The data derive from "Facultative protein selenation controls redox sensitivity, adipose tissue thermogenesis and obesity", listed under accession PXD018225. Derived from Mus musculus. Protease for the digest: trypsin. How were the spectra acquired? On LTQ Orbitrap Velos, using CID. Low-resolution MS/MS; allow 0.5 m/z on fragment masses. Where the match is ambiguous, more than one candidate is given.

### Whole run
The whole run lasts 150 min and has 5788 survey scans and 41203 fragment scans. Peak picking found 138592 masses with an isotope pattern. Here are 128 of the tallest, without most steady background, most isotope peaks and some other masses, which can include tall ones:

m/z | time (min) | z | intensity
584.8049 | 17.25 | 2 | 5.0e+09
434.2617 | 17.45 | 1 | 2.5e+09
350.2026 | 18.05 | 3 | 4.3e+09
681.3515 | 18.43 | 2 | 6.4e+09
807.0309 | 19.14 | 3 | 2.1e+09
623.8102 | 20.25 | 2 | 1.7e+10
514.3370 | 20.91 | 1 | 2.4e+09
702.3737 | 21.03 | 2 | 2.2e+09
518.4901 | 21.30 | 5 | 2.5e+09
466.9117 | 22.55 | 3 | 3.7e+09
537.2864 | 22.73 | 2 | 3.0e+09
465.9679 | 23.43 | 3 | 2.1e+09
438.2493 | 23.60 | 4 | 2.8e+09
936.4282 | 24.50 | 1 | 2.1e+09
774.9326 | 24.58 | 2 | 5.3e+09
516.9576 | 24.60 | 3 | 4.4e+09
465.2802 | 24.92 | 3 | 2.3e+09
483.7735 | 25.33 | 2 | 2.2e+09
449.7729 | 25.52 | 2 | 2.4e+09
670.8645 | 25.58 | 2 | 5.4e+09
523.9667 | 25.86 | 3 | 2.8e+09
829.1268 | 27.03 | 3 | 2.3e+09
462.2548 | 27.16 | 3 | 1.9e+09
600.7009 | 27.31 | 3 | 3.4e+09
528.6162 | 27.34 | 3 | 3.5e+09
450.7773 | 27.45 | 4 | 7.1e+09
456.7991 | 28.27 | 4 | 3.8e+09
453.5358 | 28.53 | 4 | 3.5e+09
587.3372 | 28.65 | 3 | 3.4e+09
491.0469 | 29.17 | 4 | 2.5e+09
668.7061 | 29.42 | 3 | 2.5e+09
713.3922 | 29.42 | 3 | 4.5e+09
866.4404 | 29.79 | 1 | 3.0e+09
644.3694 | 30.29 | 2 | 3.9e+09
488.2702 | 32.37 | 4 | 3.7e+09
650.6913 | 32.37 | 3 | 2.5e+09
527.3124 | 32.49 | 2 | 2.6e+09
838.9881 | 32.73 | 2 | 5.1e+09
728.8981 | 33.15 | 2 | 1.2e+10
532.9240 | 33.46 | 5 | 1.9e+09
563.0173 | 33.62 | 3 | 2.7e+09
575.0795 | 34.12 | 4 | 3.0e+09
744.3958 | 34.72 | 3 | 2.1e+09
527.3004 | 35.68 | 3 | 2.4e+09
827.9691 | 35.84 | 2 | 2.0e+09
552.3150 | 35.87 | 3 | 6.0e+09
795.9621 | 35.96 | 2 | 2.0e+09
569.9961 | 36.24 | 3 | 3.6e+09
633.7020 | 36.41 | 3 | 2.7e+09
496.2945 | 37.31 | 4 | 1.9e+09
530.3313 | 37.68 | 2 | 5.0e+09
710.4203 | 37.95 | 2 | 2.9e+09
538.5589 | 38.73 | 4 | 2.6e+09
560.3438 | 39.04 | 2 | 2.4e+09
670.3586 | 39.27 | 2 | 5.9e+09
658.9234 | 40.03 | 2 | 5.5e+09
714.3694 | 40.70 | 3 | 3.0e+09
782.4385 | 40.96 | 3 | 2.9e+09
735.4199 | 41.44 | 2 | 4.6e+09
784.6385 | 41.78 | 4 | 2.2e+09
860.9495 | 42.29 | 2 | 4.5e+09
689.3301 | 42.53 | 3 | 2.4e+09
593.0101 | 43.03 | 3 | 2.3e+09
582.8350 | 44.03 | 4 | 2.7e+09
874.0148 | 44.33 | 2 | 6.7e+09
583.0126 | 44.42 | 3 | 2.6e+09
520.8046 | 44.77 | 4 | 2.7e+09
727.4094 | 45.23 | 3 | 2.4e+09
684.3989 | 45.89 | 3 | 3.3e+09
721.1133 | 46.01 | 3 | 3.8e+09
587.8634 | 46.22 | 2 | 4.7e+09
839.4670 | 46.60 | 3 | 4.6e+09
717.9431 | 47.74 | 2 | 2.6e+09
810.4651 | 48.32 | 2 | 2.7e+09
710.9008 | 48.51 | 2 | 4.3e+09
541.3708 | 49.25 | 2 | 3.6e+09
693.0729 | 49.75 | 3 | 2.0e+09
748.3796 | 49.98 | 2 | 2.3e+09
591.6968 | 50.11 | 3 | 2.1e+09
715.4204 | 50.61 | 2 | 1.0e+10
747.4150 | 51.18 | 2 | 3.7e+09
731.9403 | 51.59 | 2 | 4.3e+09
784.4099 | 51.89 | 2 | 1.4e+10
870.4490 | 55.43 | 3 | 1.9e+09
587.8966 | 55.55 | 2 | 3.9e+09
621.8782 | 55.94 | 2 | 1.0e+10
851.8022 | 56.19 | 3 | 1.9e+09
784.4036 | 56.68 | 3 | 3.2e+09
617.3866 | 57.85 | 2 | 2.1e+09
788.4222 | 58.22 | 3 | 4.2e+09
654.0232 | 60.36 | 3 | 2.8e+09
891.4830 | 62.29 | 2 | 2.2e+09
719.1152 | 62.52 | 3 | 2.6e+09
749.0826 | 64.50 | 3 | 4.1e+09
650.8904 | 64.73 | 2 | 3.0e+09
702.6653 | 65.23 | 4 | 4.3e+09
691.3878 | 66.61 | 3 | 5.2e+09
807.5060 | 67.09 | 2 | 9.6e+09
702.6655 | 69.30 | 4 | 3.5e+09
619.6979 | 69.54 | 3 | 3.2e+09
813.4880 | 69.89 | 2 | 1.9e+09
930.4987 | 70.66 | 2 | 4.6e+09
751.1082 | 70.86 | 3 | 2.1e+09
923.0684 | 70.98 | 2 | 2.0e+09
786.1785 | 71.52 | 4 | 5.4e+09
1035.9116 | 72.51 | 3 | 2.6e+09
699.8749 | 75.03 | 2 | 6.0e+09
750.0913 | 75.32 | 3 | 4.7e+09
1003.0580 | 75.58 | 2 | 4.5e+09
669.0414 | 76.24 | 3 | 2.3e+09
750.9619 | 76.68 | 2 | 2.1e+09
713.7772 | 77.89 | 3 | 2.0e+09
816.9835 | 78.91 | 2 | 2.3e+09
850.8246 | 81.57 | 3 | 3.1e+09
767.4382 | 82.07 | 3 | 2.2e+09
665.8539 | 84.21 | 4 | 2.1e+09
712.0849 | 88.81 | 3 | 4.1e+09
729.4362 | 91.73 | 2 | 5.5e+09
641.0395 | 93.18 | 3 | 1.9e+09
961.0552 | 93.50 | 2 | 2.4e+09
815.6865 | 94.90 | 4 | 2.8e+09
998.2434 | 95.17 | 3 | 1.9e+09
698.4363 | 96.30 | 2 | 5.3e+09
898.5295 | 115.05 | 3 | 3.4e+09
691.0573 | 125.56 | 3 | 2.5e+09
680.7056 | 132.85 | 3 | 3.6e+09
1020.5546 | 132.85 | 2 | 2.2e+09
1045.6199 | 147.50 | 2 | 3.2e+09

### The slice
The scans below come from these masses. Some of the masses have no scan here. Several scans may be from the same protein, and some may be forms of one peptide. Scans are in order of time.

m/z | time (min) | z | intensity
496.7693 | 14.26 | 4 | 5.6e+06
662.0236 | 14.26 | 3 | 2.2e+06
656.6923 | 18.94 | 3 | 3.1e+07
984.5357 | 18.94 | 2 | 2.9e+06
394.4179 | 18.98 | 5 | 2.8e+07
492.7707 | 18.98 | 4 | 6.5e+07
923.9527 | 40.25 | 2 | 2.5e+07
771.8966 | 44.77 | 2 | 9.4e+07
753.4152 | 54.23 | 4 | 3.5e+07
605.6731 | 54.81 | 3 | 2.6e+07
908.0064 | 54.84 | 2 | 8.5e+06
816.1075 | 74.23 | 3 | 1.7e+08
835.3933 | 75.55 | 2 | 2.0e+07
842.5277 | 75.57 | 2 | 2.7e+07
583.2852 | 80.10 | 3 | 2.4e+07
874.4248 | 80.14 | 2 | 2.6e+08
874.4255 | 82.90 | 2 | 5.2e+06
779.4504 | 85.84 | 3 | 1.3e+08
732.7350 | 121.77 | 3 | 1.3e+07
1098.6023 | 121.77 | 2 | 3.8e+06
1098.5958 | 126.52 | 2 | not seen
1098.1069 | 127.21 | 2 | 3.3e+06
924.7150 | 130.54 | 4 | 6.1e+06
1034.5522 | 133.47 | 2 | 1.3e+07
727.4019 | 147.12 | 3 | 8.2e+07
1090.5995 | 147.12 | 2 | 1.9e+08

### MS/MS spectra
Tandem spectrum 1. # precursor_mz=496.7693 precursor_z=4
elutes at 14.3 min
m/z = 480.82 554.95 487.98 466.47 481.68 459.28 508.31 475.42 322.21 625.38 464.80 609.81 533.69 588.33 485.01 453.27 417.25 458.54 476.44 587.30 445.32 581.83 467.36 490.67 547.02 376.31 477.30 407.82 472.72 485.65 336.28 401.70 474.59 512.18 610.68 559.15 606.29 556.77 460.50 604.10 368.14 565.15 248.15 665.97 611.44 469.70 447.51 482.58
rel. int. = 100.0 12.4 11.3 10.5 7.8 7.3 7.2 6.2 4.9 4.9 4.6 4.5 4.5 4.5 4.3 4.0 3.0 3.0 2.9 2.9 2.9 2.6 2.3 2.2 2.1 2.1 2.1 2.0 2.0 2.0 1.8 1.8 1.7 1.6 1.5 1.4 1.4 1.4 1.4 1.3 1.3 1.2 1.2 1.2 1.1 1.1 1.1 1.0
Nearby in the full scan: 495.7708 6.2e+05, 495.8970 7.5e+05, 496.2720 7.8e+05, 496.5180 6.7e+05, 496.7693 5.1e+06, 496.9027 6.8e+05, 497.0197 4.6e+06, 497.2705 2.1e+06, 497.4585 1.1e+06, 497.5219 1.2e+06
Candidate: (+229.16)-DLEAK(+229.16)PHM(+15.99)HEFR [confident, 99%]
Protein: Prolyl 3-hydroxylase 1 (P3h1, Q3V1T4)
Assigned peaks: 322.21 is y2, 466.47 is b8³⁺, 554.95 is b10³⁺, 587.30 is b3, 588.33 is y4

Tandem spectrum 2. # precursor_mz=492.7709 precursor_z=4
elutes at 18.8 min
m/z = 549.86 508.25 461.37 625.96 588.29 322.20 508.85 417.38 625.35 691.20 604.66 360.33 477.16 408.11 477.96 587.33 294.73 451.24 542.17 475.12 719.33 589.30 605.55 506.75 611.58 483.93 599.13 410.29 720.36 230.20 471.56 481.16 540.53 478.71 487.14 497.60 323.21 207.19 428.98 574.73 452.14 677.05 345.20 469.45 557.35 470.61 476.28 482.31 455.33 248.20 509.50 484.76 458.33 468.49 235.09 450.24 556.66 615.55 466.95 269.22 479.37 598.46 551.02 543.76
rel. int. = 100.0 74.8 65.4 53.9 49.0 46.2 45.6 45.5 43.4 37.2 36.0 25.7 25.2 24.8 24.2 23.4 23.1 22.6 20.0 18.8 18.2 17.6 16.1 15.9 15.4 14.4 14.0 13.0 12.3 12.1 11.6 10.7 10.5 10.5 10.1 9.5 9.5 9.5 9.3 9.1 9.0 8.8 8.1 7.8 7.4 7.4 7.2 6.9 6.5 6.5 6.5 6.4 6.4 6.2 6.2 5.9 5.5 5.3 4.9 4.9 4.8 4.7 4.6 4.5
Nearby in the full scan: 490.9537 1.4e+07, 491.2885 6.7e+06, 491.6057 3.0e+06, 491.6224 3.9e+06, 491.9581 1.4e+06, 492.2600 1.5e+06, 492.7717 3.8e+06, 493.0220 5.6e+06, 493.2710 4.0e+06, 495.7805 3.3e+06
Compared with scan 1, this peptide measures about 15.99 Da lighter. The peaks in common include that scan's b3, y2 and y4. Moved by the same mass, divided by the ion's charge: scan 1's b10³⁺ to 549.86.
Candidate: (+229.16)-DLEAK(+229.16)PHMHEFR [confident, 99%]
Protein: Prolyl 3-hydroxylase 1 (P3h1, Q3V1T4)
Assigned peaks: 322.20 is y2, 345.20 is b1, 360.33 is y5²⁺, 417.38 is b7³⁺, 428.98 is y6²⁺, 451.24 is y3, 452.14 is y3 13C, 458.33 is b2, 461.37 is y9³⁺ or b8³⁺, 477.16 is y7²⁺, 508.25 is b5²⁺, 549.86 is b10³⁺, 587.33 is b3, 588.29 is y4, 589.30 is y4 13C, 625.35 is b7²⁺, 691.20 is b8²⁺ or y9²⁺, 719.33 is y5

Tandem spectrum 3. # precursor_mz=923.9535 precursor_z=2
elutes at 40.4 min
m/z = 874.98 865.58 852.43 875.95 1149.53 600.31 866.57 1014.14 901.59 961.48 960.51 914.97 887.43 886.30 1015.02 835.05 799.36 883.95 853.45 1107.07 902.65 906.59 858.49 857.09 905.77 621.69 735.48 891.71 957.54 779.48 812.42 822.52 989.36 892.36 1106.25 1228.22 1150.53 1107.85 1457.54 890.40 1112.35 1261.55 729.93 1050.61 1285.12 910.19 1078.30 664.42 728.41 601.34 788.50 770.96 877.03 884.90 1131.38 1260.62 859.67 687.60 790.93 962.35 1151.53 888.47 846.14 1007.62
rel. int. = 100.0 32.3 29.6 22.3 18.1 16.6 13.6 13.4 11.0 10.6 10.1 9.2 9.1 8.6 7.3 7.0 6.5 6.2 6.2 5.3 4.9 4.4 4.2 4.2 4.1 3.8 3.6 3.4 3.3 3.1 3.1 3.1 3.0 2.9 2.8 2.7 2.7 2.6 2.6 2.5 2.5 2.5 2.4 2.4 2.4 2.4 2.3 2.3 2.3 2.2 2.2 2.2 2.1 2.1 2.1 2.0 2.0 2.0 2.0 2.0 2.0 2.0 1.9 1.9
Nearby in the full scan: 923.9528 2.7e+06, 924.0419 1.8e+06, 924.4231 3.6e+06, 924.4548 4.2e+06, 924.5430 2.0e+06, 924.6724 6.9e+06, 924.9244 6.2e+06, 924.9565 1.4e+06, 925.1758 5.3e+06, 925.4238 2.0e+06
Candidate: (+229.16)-SFSLASS(+79.97)GNSPISQR [likely, 70%]; (+229.16)-SFSLAS(+79.97)SGNSPISQR [unlikely, 20%]; (+229.16)-SFSLASSGNS(+79.97)PISQR [unlikely, 5%]
Protein: Oxysterol-binding protein-related protein 11 (Osbpl11, Q8CI95)
Assigned peaks, assuming the first: 600.31 is y5, 601.34 is y5 13C, 664.42 is b4, 735.48 is b5, 822.52 is b6, 858.49 is y8, 859.67 is y8 13C, 874.98 is precursor-H3PO4²⁺, 914.97 is precursor-H2O²⁺, 961.48 is a7, 989.36 is b7, 1112.35 is y10, 1149.53 is b10-H3PO4, 1150.53 is b10-H3PO4 13C

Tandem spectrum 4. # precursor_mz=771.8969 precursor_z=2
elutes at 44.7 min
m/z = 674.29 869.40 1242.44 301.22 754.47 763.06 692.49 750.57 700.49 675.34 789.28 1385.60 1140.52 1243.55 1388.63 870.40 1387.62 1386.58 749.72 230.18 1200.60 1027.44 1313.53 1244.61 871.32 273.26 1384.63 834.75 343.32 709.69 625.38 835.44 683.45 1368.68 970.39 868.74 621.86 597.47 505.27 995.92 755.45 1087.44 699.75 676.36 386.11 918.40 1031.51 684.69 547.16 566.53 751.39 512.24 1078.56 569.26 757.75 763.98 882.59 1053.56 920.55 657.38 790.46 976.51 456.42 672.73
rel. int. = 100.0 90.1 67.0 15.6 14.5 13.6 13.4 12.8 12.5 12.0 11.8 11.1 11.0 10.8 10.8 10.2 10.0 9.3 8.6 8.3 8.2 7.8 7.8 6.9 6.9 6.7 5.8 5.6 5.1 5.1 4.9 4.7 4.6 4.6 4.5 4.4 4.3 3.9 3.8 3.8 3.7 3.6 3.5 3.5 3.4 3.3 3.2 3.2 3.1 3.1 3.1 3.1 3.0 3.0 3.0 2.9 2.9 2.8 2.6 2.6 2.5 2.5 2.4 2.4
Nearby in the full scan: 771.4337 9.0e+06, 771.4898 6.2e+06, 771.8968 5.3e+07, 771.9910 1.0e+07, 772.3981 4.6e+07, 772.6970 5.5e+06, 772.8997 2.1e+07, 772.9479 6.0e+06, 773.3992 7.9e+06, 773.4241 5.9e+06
Candidate: (+229.16)-APNLEDTGLC(+125.05)R [confident, 99%]
Protein: AP-5 complex subunit sigma-1 (Ap5s1, Q9D742)
Assigned peaks: 273.26 is a1, 301.22 is b1, 512.24 is b3, 597.47 is a4, 621.86 is y10²⁺, 625.38 is b4, 674.29 is y5, 675.34 is y5 13C, 754.47 is b5, 755.45 is b5 13C, 763.06 is precursor-H2O²⁺, 789.28 is y6, 790.46 is y6 13C, 869.40 is b6, 870.40 is b6 13C, 918.40 is y7, 970.39 is b7, 1027.44 is b8, 1031.51 is y8, 1140.52 is b9, 1242.44 is y10, 1243.55 is y10 13C, 1368.68 is b10

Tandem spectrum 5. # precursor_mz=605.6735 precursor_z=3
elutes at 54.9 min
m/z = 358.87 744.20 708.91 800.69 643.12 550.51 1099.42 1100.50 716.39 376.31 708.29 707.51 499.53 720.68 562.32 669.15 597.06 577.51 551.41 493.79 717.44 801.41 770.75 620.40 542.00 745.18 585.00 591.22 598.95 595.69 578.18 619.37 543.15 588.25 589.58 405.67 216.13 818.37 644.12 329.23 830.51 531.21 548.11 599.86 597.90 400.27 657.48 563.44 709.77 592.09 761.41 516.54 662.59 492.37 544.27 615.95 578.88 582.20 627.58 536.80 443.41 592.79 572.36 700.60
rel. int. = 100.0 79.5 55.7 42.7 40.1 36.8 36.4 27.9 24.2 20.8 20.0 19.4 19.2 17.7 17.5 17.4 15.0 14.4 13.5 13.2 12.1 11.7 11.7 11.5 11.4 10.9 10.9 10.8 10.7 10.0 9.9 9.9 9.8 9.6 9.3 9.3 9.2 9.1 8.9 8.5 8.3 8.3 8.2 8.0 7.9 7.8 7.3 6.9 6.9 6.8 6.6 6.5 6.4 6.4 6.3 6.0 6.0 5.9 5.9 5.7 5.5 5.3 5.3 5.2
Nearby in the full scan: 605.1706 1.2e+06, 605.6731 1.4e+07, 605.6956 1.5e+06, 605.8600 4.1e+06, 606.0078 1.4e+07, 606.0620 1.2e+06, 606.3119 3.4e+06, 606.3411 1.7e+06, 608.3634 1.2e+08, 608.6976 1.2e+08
Candidate: TNLAMMRPALPGWK(+229.16) [confident, 99%]
Protein: Phosphoenolpyruvate carboxykinase [GTP], mitochondrial (Pck2, Q8BH04)
Assigned peaks: 216.13 is b2, 329.23 is b3, 358.87 is y4²⁺, 376.31 is y1, 400.27 is b4, 493.79 is b9²⁺, 499.53 is y7²⁺, 531.21 is b5, 550.51 is b10²⁺, 562.32 is y2, 563.44 is y2 13C, 577.51 is y8²⁺, 598.95 is b11²⁺, 619.37 is y3, 627.58 is b12²⁺, 643.12 is y9²⁺, 708.29 is y10²⁺, 716.39 is y4, 717.44 is y4 13C, 720.68 is b13²⁺, 744.20 is y11²⁺, 800.69 is y12²⁺, 818.37 is b7, 1099.42 is b10, 1100.50 is b10 13C

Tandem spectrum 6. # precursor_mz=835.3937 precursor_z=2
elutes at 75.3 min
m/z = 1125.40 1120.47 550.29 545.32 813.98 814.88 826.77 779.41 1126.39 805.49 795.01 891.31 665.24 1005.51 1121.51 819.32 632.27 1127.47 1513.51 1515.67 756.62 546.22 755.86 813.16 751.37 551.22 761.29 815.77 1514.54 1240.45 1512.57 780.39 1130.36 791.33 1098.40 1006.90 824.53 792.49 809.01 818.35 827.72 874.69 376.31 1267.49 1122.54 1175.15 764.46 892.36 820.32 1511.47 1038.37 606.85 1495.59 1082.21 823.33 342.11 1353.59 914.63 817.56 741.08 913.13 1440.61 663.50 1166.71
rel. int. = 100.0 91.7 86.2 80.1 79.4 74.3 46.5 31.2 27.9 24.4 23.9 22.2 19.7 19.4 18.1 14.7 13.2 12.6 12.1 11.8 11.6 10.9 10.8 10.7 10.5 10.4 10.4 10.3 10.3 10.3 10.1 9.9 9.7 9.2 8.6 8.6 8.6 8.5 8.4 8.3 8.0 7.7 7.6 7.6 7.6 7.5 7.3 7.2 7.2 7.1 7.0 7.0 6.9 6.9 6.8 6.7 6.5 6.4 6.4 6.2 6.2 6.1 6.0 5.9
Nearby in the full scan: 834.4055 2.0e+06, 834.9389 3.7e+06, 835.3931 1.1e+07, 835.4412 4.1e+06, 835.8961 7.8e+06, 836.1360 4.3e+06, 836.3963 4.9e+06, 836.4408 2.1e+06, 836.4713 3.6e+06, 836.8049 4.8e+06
Candidate: (+229.16)-SLDSFPEDFC(+125.05)R [confident, 99%]
Protein: N-terminal kinase-like protein (Scyl1, Q9EQC5)
Assigned peaks: 545.32 is b3, 546.22 is b3 13C, 550.29 is y3, 551.22 is y3 13C, 632.27 is b4, 665.24 is y4, 751.37 is a5, 761.29 is b5-H2O, 779.41 is b5, 780.39 is b5 13C, 826.77 is precursor-H2O²⁺, 891.31 is y6, 892.36 is y6 13C, 1005.51 is b7, 1038.37 is y7, 1120.47 is b8, 1121.51 is b8 13C, 1125.40 is y8, 1126.39 is y8 13C, 1240.45 is y9, 1267.49 is b9, 1353.59 is y10, 1495.59 is b10

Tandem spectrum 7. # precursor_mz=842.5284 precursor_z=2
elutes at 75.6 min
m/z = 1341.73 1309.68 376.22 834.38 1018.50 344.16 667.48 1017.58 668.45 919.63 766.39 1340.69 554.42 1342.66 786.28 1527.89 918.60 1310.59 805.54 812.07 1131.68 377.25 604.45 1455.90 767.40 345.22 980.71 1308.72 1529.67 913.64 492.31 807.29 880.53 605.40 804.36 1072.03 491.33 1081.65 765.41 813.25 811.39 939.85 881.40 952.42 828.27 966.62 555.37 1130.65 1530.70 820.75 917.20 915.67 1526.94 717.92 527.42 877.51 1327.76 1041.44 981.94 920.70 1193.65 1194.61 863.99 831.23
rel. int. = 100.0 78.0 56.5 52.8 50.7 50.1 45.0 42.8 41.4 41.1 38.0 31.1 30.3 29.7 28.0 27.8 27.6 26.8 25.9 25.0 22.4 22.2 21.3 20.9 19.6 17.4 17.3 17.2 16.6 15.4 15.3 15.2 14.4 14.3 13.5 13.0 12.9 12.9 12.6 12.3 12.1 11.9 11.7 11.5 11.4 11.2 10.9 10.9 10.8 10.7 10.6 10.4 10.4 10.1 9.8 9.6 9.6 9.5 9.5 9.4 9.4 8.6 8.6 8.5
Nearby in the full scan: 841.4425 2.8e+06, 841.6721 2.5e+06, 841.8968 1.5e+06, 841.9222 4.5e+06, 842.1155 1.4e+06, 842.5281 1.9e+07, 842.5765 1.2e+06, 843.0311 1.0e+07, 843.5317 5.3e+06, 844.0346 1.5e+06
Candidate: (+229.16)-NPLIVNSIIDK(+229.16) [confident, 99%]
Protein: Dimethyladenosine transferase (Dimt1, Q9D0D4)
Assigned peaks: 344.16 is b1, 376.22 is y1, 491.33 is y2, 554.42 is b3, 555.37 is b3 13C, 604.45 is y3, 667.48 is b4, 766.39 is b5, 767.40 is b5 13C, 804.36 is y5, 834.38 is precursor-NH3²⁺, 880.53 is b6, 918.60 is y6, 1017.58 is y7, 1130.65 is y8, 1193.65 is b9, 1194.61 is b9 13C, 1308.72 is b10, 1340.69 is y10

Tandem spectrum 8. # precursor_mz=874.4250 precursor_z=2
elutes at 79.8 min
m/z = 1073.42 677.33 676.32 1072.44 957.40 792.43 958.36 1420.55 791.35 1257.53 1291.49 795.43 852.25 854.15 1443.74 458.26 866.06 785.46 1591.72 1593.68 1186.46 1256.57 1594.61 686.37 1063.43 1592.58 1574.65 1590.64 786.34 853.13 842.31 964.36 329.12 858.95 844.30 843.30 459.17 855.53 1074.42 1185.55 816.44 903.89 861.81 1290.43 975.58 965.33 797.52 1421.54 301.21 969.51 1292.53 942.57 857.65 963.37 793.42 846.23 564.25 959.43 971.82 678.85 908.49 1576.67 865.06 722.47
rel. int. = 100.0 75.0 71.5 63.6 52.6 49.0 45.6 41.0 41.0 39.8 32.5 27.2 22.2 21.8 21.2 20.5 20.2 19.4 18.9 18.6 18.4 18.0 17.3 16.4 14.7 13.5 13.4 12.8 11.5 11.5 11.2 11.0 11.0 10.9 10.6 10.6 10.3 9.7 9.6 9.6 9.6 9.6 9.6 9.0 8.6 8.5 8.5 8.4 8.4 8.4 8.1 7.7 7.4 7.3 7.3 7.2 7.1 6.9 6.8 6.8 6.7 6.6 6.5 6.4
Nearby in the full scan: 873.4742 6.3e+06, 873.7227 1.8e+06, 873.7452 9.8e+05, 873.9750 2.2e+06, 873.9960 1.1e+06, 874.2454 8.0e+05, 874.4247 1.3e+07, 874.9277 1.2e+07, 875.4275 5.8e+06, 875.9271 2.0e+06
Candidate: (+229.16)-VEC(+125.05)VGDDIAWMR [confident, 99%]
Protein: Phosphoenolpyruvate carboxykinase [GTP], mitochondrial (Pck2, Q8BH04)
Assigned peaks: 301.21 is a1, 329.12 is b1, 458.26 is b2, 676.32 is y5, 686.37 is b3, 785.46 is b4, 786.34 is b4 13C, 791.35 is y6, 842.31 is b5, 957.40 is b6, 963.37 is y8, 1072.44 is b7, 1185.55 is b8, 1256.57 is b9, 1290.43 is y10

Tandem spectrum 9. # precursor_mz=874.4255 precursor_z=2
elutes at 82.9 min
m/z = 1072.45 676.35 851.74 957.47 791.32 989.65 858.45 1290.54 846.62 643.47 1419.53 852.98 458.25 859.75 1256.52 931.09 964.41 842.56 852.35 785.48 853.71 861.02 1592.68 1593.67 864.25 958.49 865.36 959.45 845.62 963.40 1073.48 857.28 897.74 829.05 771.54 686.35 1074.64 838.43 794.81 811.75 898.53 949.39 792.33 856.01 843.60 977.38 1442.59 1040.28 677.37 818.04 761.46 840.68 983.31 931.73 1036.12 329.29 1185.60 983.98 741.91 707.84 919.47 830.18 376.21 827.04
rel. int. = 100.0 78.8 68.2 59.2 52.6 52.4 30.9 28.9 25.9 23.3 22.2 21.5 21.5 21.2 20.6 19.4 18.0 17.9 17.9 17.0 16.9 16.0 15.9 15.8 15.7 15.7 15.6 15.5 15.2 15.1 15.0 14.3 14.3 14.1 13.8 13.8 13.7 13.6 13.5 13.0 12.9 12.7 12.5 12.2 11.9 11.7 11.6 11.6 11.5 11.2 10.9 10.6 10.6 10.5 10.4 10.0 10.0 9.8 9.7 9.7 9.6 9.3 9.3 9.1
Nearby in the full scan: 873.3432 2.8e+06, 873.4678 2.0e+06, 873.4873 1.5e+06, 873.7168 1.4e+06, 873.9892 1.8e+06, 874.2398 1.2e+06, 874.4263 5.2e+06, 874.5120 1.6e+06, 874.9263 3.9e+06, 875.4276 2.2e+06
Same precursor as scan 8, but 3 min later. The peaks in common include that scan's b6, b7, b8, b9, y5, y6, y8 and y10.
Candidate: (+229.16)-VEC(+125.05)VGDDIAWMR [confident, 99%]
Protein: Phosphoenolpyruvate carboxykinase [GTP], mitochondrial (Pck2, Q8BH04)
Assigned peaks: 329.29 is b1, 458.25 is b2, 676.35 is y5, 677.37 is y5 13C, 686.35 is b3, 785.48 is b4, 791.32 is y6, 792.33 is y6 13C, 957.47 is b6, 958.49 is b6 13C, 963.40 is y8, 1072.45 is b7, 1073.48 is b7 13C, 1185.60 is b8, 1256.52 is b9, 1290.54 is y10, 1419.53 is y11, 1442.59 is b10

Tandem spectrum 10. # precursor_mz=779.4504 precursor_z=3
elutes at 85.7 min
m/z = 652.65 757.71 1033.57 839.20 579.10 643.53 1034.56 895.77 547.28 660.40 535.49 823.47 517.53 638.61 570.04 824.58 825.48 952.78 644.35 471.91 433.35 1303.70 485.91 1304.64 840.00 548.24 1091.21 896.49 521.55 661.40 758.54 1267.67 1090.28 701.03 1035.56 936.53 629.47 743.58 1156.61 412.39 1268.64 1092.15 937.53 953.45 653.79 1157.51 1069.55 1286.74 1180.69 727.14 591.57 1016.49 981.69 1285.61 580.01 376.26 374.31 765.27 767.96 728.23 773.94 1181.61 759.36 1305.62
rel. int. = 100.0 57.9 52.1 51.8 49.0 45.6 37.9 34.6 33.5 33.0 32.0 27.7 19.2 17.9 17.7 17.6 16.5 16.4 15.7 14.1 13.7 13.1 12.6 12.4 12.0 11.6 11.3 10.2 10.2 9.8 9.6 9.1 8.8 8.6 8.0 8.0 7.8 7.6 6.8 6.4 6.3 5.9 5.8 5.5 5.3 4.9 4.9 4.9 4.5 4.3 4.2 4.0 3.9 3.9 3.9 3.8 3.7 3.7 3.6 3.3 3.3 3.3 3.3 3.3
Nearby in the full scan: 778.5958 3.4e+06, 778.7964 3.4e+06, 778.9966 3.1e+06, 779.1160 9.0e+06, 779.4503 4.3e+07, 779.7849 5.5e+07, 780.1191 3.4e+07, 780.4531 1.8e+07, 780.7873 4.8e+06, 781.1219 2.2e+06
Candidate: unknown

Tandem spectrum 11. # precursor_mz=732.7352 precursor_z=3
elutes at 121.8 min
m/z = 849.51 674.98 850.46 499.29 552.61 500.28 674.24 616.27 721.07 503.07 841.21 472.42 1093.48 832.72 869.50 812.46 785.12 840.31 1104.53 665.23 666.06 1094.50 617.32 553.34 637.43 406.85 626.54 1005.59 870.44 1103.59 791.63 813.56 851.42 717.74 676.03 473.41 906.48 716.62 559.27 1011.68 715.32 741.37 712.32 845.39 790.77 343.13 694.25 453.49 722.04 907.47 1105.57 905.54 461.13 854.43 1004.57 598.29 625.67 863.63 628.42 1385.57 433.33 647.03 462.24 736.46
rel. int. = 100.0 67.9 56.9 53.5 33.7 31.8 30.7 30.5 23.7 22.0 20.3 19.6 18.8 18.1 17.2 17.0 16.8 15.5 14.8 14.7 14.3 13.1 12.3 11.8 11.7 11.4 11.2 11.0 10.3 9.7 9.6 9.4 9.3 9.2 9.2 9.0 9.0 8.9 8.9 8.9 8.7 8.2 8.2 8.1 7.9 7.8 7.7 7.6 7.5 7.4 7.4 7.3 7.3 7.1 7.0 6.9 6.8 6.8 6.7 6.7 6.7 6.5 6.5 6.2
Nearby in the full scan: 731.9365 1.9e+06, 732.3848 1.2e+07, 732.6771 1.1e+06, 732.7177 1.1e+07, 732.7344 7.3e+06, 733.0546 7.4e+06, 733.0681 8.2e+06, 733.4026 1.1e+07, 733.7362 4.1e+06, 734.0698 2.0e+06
Candidate: (+229.16)-IMYVLPFSM(+15.99)GPVGSPLSR [confident, 99%]
Protein: Phosphoenolpyruvate carboxykinase [GTP], mitochondrial (Pck2, Q8BH04)
Assigned peaks: 343.13 is b1, 406.85 is y8²⁺, 472.42 is y4, 552.61 is y11²⁺, 559.27 is y5, 598.29 is y6-H2O, 616.27 is y6, 617.32 is y6 13C, 625.67 is y12²⁺, 637.43 is b3, 674.24 is y13²⁺, 715.32 is y7, 736.46 is b4, 741.37 is b11²⁺, 790.77 is b12²⁺, 812.46 is y8, 813.56 is y8 13C, 849.51 is b5, 850.46 is b5 13C, 869.50 is y9, 870.44 is y9 13C, 1011.68 is b17²⁺, 1093.48 is b7, 1094.50 is b7 13C, 1103.59 is y11

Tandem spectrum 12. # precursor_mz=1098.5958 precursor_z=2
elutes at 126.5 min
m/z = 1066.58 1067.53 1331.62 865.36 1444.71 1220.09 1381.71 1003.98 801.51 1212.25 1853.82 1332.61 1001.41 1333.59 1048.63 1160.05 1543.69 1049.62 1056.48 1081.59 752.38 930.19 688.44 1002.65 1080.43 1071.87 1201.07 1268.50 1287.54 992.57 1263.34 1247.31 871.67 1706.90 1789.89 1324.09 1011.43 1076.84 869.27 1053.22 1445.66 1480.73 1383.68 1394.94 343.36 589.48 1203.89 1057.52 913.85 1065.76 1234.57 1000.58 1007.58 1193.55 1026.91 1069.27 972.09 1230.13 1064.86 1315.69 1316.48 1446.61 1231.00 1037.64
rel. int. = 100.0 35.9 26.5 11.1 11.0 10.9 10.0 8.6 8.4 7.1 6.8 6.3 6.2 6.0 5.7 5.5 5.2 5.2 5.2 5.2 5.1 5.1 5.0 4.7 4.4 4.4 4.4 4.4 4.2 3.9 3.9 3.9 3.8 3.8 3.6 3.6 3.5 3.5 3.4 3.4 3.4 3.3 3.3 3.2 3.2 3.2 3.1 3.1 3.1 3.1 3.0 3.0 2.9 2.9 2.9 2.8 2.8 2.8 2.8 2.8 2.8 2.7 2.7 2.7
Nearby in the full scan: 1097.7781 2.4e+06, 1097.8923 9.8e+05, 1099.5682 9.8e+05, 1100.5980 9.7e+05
Candidate: (+229.16)-IM(+15.99)YVLPFSMGPVGSPLSR [probable, 90%]
Protein: Phosphoenolpyruvate carboxykinase [GTP], mitochondrial (Pck2, Q8BH04)
Assigned peaks: 752.38 is b4, 865.36 is b5, 1000.58 is y10, 1081.59 is a7, 1234.57 is y12, 1331.62 is y13, 1332.61 is y13 13C, 1444.71 is y14, 1445.66 is y14 13C, 1543.69 is y15, 1853.82 is y17

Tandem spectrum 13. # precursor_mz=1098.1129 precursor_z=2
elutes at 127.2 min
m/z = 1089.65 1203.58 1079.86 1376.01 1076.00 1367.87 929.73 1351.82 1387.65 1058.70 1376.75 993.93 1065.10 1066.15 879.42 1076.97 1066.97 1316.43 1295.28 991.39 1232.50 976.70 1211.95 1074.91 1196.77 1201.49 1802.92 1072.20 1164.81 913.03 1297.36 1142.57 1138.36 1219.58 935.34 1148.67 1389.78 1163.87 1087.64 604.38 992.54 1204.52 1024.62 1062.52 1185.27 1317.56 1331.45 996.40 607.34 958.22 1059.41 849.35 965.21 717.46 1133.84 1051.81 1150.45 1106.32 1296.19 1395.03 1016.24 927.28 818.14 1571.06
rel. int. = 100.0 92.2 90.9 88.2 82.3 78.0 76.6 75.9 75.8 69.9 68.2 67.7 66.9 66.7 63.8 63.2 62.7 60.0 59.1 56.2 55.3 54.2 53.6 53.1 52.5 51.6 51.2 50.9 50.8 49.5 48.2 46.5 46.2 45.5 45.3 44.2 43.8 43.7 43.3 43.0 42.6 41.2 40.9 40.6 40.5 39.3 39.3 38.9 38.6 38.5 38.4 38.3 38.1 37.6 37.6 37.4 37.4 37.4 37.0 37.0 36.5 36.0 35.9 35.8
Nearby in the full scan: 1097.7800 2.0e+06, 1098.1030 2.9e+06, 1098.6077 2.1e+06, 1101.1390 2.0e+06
Candidate: (+229.16)-YTISNALNLMQIC(+125.05)K(+229.16) [probable, 90%]
Protein: Ribonuclease P protein subunit p30 (Rpp30, O88796)
Assigned peaks: 604.38 is y2, 607.34 is b3, 717.46 is y3, 879.42 is b6, 976.70 is y5, 1203.58 is y7, 1204.52 is y7 13C, 1219.58 is b9, 1316.43 is y8, 1317.56 is y8 13C, 1387.65 is y9, 1802.92 is y13

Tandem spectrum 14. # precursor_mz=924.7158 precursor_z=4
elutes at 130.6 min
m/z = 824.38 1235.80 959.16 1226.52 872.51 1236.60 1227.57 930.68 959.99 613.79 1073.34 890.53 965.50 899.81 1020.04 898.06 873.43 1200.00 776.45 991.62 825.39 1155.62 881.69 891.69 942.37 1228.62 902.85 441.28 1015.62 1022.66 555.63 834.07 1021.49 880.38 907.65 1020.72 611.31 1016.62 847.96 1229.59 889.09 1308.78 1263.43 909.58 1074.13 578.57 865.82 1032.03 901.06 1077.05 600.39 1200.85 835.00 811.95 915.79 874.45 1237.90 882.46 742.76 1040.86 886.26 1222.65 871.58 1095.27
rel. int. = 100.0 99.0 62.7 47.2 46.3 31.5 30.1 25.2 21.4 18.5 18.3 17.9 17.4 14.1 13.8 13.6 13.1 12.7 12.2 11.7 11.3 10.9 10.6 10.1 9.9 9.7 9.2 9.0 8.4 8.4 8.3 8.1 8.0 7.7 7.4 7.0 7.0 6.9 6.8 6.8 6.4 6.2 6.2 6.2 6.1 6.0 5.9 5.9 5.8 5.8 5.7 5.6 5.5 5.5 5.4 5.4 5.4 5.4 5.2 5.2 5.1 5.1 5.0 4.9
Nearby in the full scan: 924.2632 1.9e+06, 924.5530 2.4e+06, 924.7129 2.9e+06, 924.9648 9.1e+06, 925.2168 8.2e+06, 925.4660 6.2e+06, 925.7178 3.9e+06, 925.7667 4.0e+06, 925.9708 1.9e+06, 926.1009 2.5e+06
Candidate: (+229.16)-C(+125.05)ATELPWAPDLDLGPDPSLSQDPGAAALHDLR [probable, 90%]
Protein: Prolyl 3-hydroxylase 1 (P3h1, Q3V1T4)
Assigned peaks: 824.38 is y16²⁺ or y24³⁺, 834.07 is b12²⁺, 872.51 is b5, 873.43 is b5 13C, 890.53 is b13²⁺, 930.68 is y18²⁺, 942.37 is y27³⁺, 959.16 is y19²⁺, 1015.62 is y20²⁺, 1020.72 is y10, 1073.34 is y21²⁺, 1155.62 is b7, 1226.52 is b8, 1227.57 is b8 13C, 1235.80 is y24²⁺

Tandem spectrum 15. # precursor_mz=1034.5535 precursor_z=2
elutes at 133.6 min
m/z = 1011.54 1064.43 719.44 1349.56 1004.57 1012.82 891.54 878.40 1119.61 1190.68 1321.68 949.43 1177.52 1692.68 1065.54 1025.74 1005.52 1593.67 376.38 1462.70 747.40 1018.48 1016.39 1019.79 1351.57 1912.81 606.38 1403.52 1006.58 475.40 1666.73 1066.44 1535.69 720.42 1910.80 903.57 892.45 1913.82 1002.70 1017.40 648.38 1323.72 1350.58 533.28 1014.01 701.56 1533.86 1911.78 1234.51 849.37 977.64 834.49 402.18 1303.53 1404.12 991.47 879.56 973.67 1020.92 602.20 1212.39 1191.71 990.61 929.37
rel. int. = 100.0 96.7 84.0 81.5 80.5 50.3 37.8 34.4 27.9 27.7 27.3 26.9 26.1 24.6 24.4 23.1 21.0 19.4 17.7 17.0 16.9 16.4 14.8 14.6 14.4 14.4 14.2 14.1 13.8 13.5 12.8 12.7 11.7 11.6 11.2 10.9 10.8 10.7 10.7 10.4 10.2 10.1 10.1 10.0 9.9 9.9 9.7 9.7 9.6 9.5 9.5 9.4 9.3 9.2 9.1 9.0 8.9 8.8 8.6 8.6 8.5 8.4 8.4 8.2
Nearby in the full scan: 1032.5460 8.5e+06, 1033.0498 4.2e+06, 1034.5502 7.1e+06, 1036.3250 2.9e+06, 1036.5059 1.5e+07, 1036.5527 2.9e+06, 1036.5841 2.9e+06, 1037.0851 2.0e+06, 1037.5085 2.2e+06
Candidate: (+229.16)-IFDNNNNNSSIMVK(+229.16) [probable, 90%]
Protein: Motor domain of KIF8 (Kif8, O35069)
Assigned peaks: 376.38 is y1, 475.40 is y2, 606.38 is y3, 719.44 is y4 or b4, 929.37 is b6-H2O, 1025.74 is precursor-H2O²⁺, 1349.56 is y10 or b10, 1462.70 is b11, 1593.67 is b12, 1692.68 is b13

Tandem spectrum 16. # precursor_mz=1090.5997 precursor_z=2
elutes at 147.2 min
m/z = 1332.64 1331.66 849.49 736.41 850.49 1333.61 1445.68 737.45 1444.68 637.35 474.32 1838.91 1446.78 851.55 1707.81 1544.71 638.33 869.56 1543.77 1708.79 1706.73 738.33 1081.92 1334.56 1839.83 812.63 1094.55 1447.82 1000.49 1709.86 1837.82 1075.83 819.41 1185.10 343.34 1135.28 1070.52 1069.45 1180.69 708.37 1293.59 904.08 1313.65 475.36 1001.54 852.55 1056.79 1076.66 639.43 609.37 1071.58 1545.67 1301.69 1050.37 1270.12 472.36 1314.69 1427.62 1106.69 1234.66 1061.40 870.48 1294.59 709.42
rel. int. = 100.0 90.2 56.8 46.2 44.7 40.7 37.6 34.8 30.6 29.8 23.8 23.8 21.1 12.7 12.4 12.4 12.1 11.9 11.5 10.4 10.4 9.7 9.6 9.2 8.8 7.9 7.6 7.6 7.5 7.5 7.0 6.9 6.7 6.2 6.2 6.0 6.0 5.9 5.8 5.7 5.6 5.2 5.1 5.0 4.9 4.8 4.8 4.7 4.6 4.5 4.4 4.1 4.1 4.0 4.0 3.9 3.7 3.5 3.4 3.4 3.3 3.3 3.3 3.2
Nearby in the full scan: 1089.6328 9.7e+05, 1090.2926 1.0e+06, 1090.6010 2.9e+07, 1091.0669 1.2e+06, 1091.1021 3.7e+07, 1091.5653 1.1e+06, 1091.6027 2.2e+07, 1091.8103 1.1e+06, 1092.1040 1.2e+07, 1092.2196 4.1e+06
Compared with scan 12, this peptide measures about 15.99 Da lighter. Shared peaks include scan 12's y10, y12, y13, y14 and y15. Shifted by that mass: scan 12's b4 to 736.41, b5 to 849.49, y17 to 1837.82.
Candidate: (+229.16)-IMYVLPFSMGPVGSPLSR [confident, 99%]
Protein: Phosphoenolpyruvate carboxykinase [GTP], mitochondrial (Pck2, Q8BH04)
Assigned peaks: 343.34 is b1, 472.36 is y4, 474.32 is b2, 475.36 is b2 13C, 609.37 is a3, 637.35 is b3, 638.33 is b3 13C, 708.37 is a4, 736.41 is b4, 812.63 is y8, 849.49 is b5, 869.56 is y9, 870.48 is y9 13C, 1000.49 is y10, 1001.54 is y10 13C, 1069.45 is y11-H2O, 1070.52 is y11-NH3, 1071.58 is y11-NH3 13C, 1180.69 is b8, 1234.66 is y12, 1293.59 is b9-H2O, 1294.59 is b9-H2O 13C, 1313.65 is y13-H2O, 1331.66 is y13, 1427.62 is y14-NH3, 1444.68 is y14, 1543.77 is y15, 1544.71 is y15 13C, 1706.73 is y16, 1707.81 is y16 13C, 1837.82 is y17

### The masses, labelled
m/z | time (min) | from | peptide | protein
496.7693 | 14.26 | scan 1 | (+229.16)-DLEAK(+229.16)PHM(+15.99)HEFR | P3h1
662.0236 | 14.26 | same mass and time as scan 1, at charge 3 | (+229.16)-DLEAK(+229.16)PHM(+15.99)HEFR | P3h1
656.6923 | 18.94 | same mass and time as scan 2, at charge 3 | (+229.16)-DLEAK(+229.16)PHMHEFR | P3h1
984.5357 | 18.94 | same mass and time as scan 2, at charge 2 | (+229.16)-DLEAK(+229.16)PHMHEFR | P3h1
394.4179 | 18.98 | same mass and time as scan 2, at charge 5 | (+229.16)-DLEAK(+229.16)PHMHEFR | P3h1
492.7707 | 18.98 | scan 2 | (+229.16)-DLEAK(+229.16)PHMHEFR | P3h1
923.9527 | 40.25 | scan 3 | (+229.16)-SFSLASS(+79.97)GNSPISQR (site uncertain) | Osbpl11
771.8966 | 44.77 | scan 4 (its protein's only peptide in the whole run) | (+229.16)-APNLEDTGLC(+125.05)R | Ap5s1 (rests on one peptide)
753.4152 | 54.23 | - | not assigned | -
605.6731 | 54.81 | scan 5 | TNLAMMRPALPGWK(+229.16) | Pck2
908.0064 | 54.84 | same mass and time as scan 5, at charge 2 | TNLAMMRPALPGWK(+229.16) | Pck2
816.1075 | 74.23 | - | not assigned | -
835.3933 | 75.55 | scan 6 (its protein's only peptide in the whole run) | (+229.16)-SLDSFPEDFC(+125.05)R | Scyl1 (rests on one peptide)
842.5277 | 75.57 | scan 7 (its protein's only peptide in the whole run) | (+229.16)-NPLIVNSIIDK(+229.16) | Dimt1 (rests on one peptide)
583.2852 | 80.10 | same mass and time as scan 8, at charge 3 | (+229.16)-VEC(+125.05)VGDDIAWMR | Pck2
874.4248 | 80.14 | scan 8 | (+229.16)-VEC(+125.05)VGDDIAWMR | Pck2
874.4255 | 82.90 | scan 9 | (+229.16)-VEC(+125.05)VGDDIAWMR | Pck2
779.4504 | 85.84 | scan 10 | not assigned | -
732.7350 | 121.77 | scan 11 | (+229.16)-IMYVLPFSM(+15.99)GPVGSPLSR | Pck2
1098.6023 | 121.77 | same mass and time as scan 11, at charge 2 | (+229.16)-IMYVLPFSM(+15.99)GPVGSPLSR | Pck2
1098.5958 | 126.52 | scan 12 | (+229.16)-IM(+15.99)YVLPFSMGPVGSPLSR | Pck2
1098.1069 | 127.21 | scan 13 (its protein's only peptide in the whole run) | (+229.16)-YTISNALNLMQIC(+125.05)K(+229.16) | Rpp30 (rests on one peptide)
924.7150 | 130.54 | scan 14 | (+229.16)-C(+125.05)ATELPWAPDLDLGPDPSLSQDPGAAALHDLR | P3h1
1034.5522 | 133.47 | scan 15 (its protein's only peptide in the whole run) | (+229.16)-IFDNNNNNSSIMVK(+229.16) | Kif8 (rests on one peptide)
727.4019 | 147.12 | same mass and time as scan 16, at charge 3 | (+229.16)-IMYVLPFSMGPVGSPLSR | Pck2
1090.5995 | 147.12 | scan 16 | (+229.16)-IMYVLPFSMGPVGSPLSR | Pck2

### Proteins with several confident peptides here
- Scans 1, 2 and 14: 2 peptides of Prolyl 3-hydroxylase 1 (P3h1, Q3V1T4). These scans cover residues 80-111 and 202-213 of its 739 residues.
- Scans 5, 8, 9, 11, 12 and 16: 3 peptides of Phosphoenolpyruvate carboxykinase [GTP], mitochondrial (Pck2, Q8BH04). These scans cover residues 156-173 and 309-334 of its 640 residues.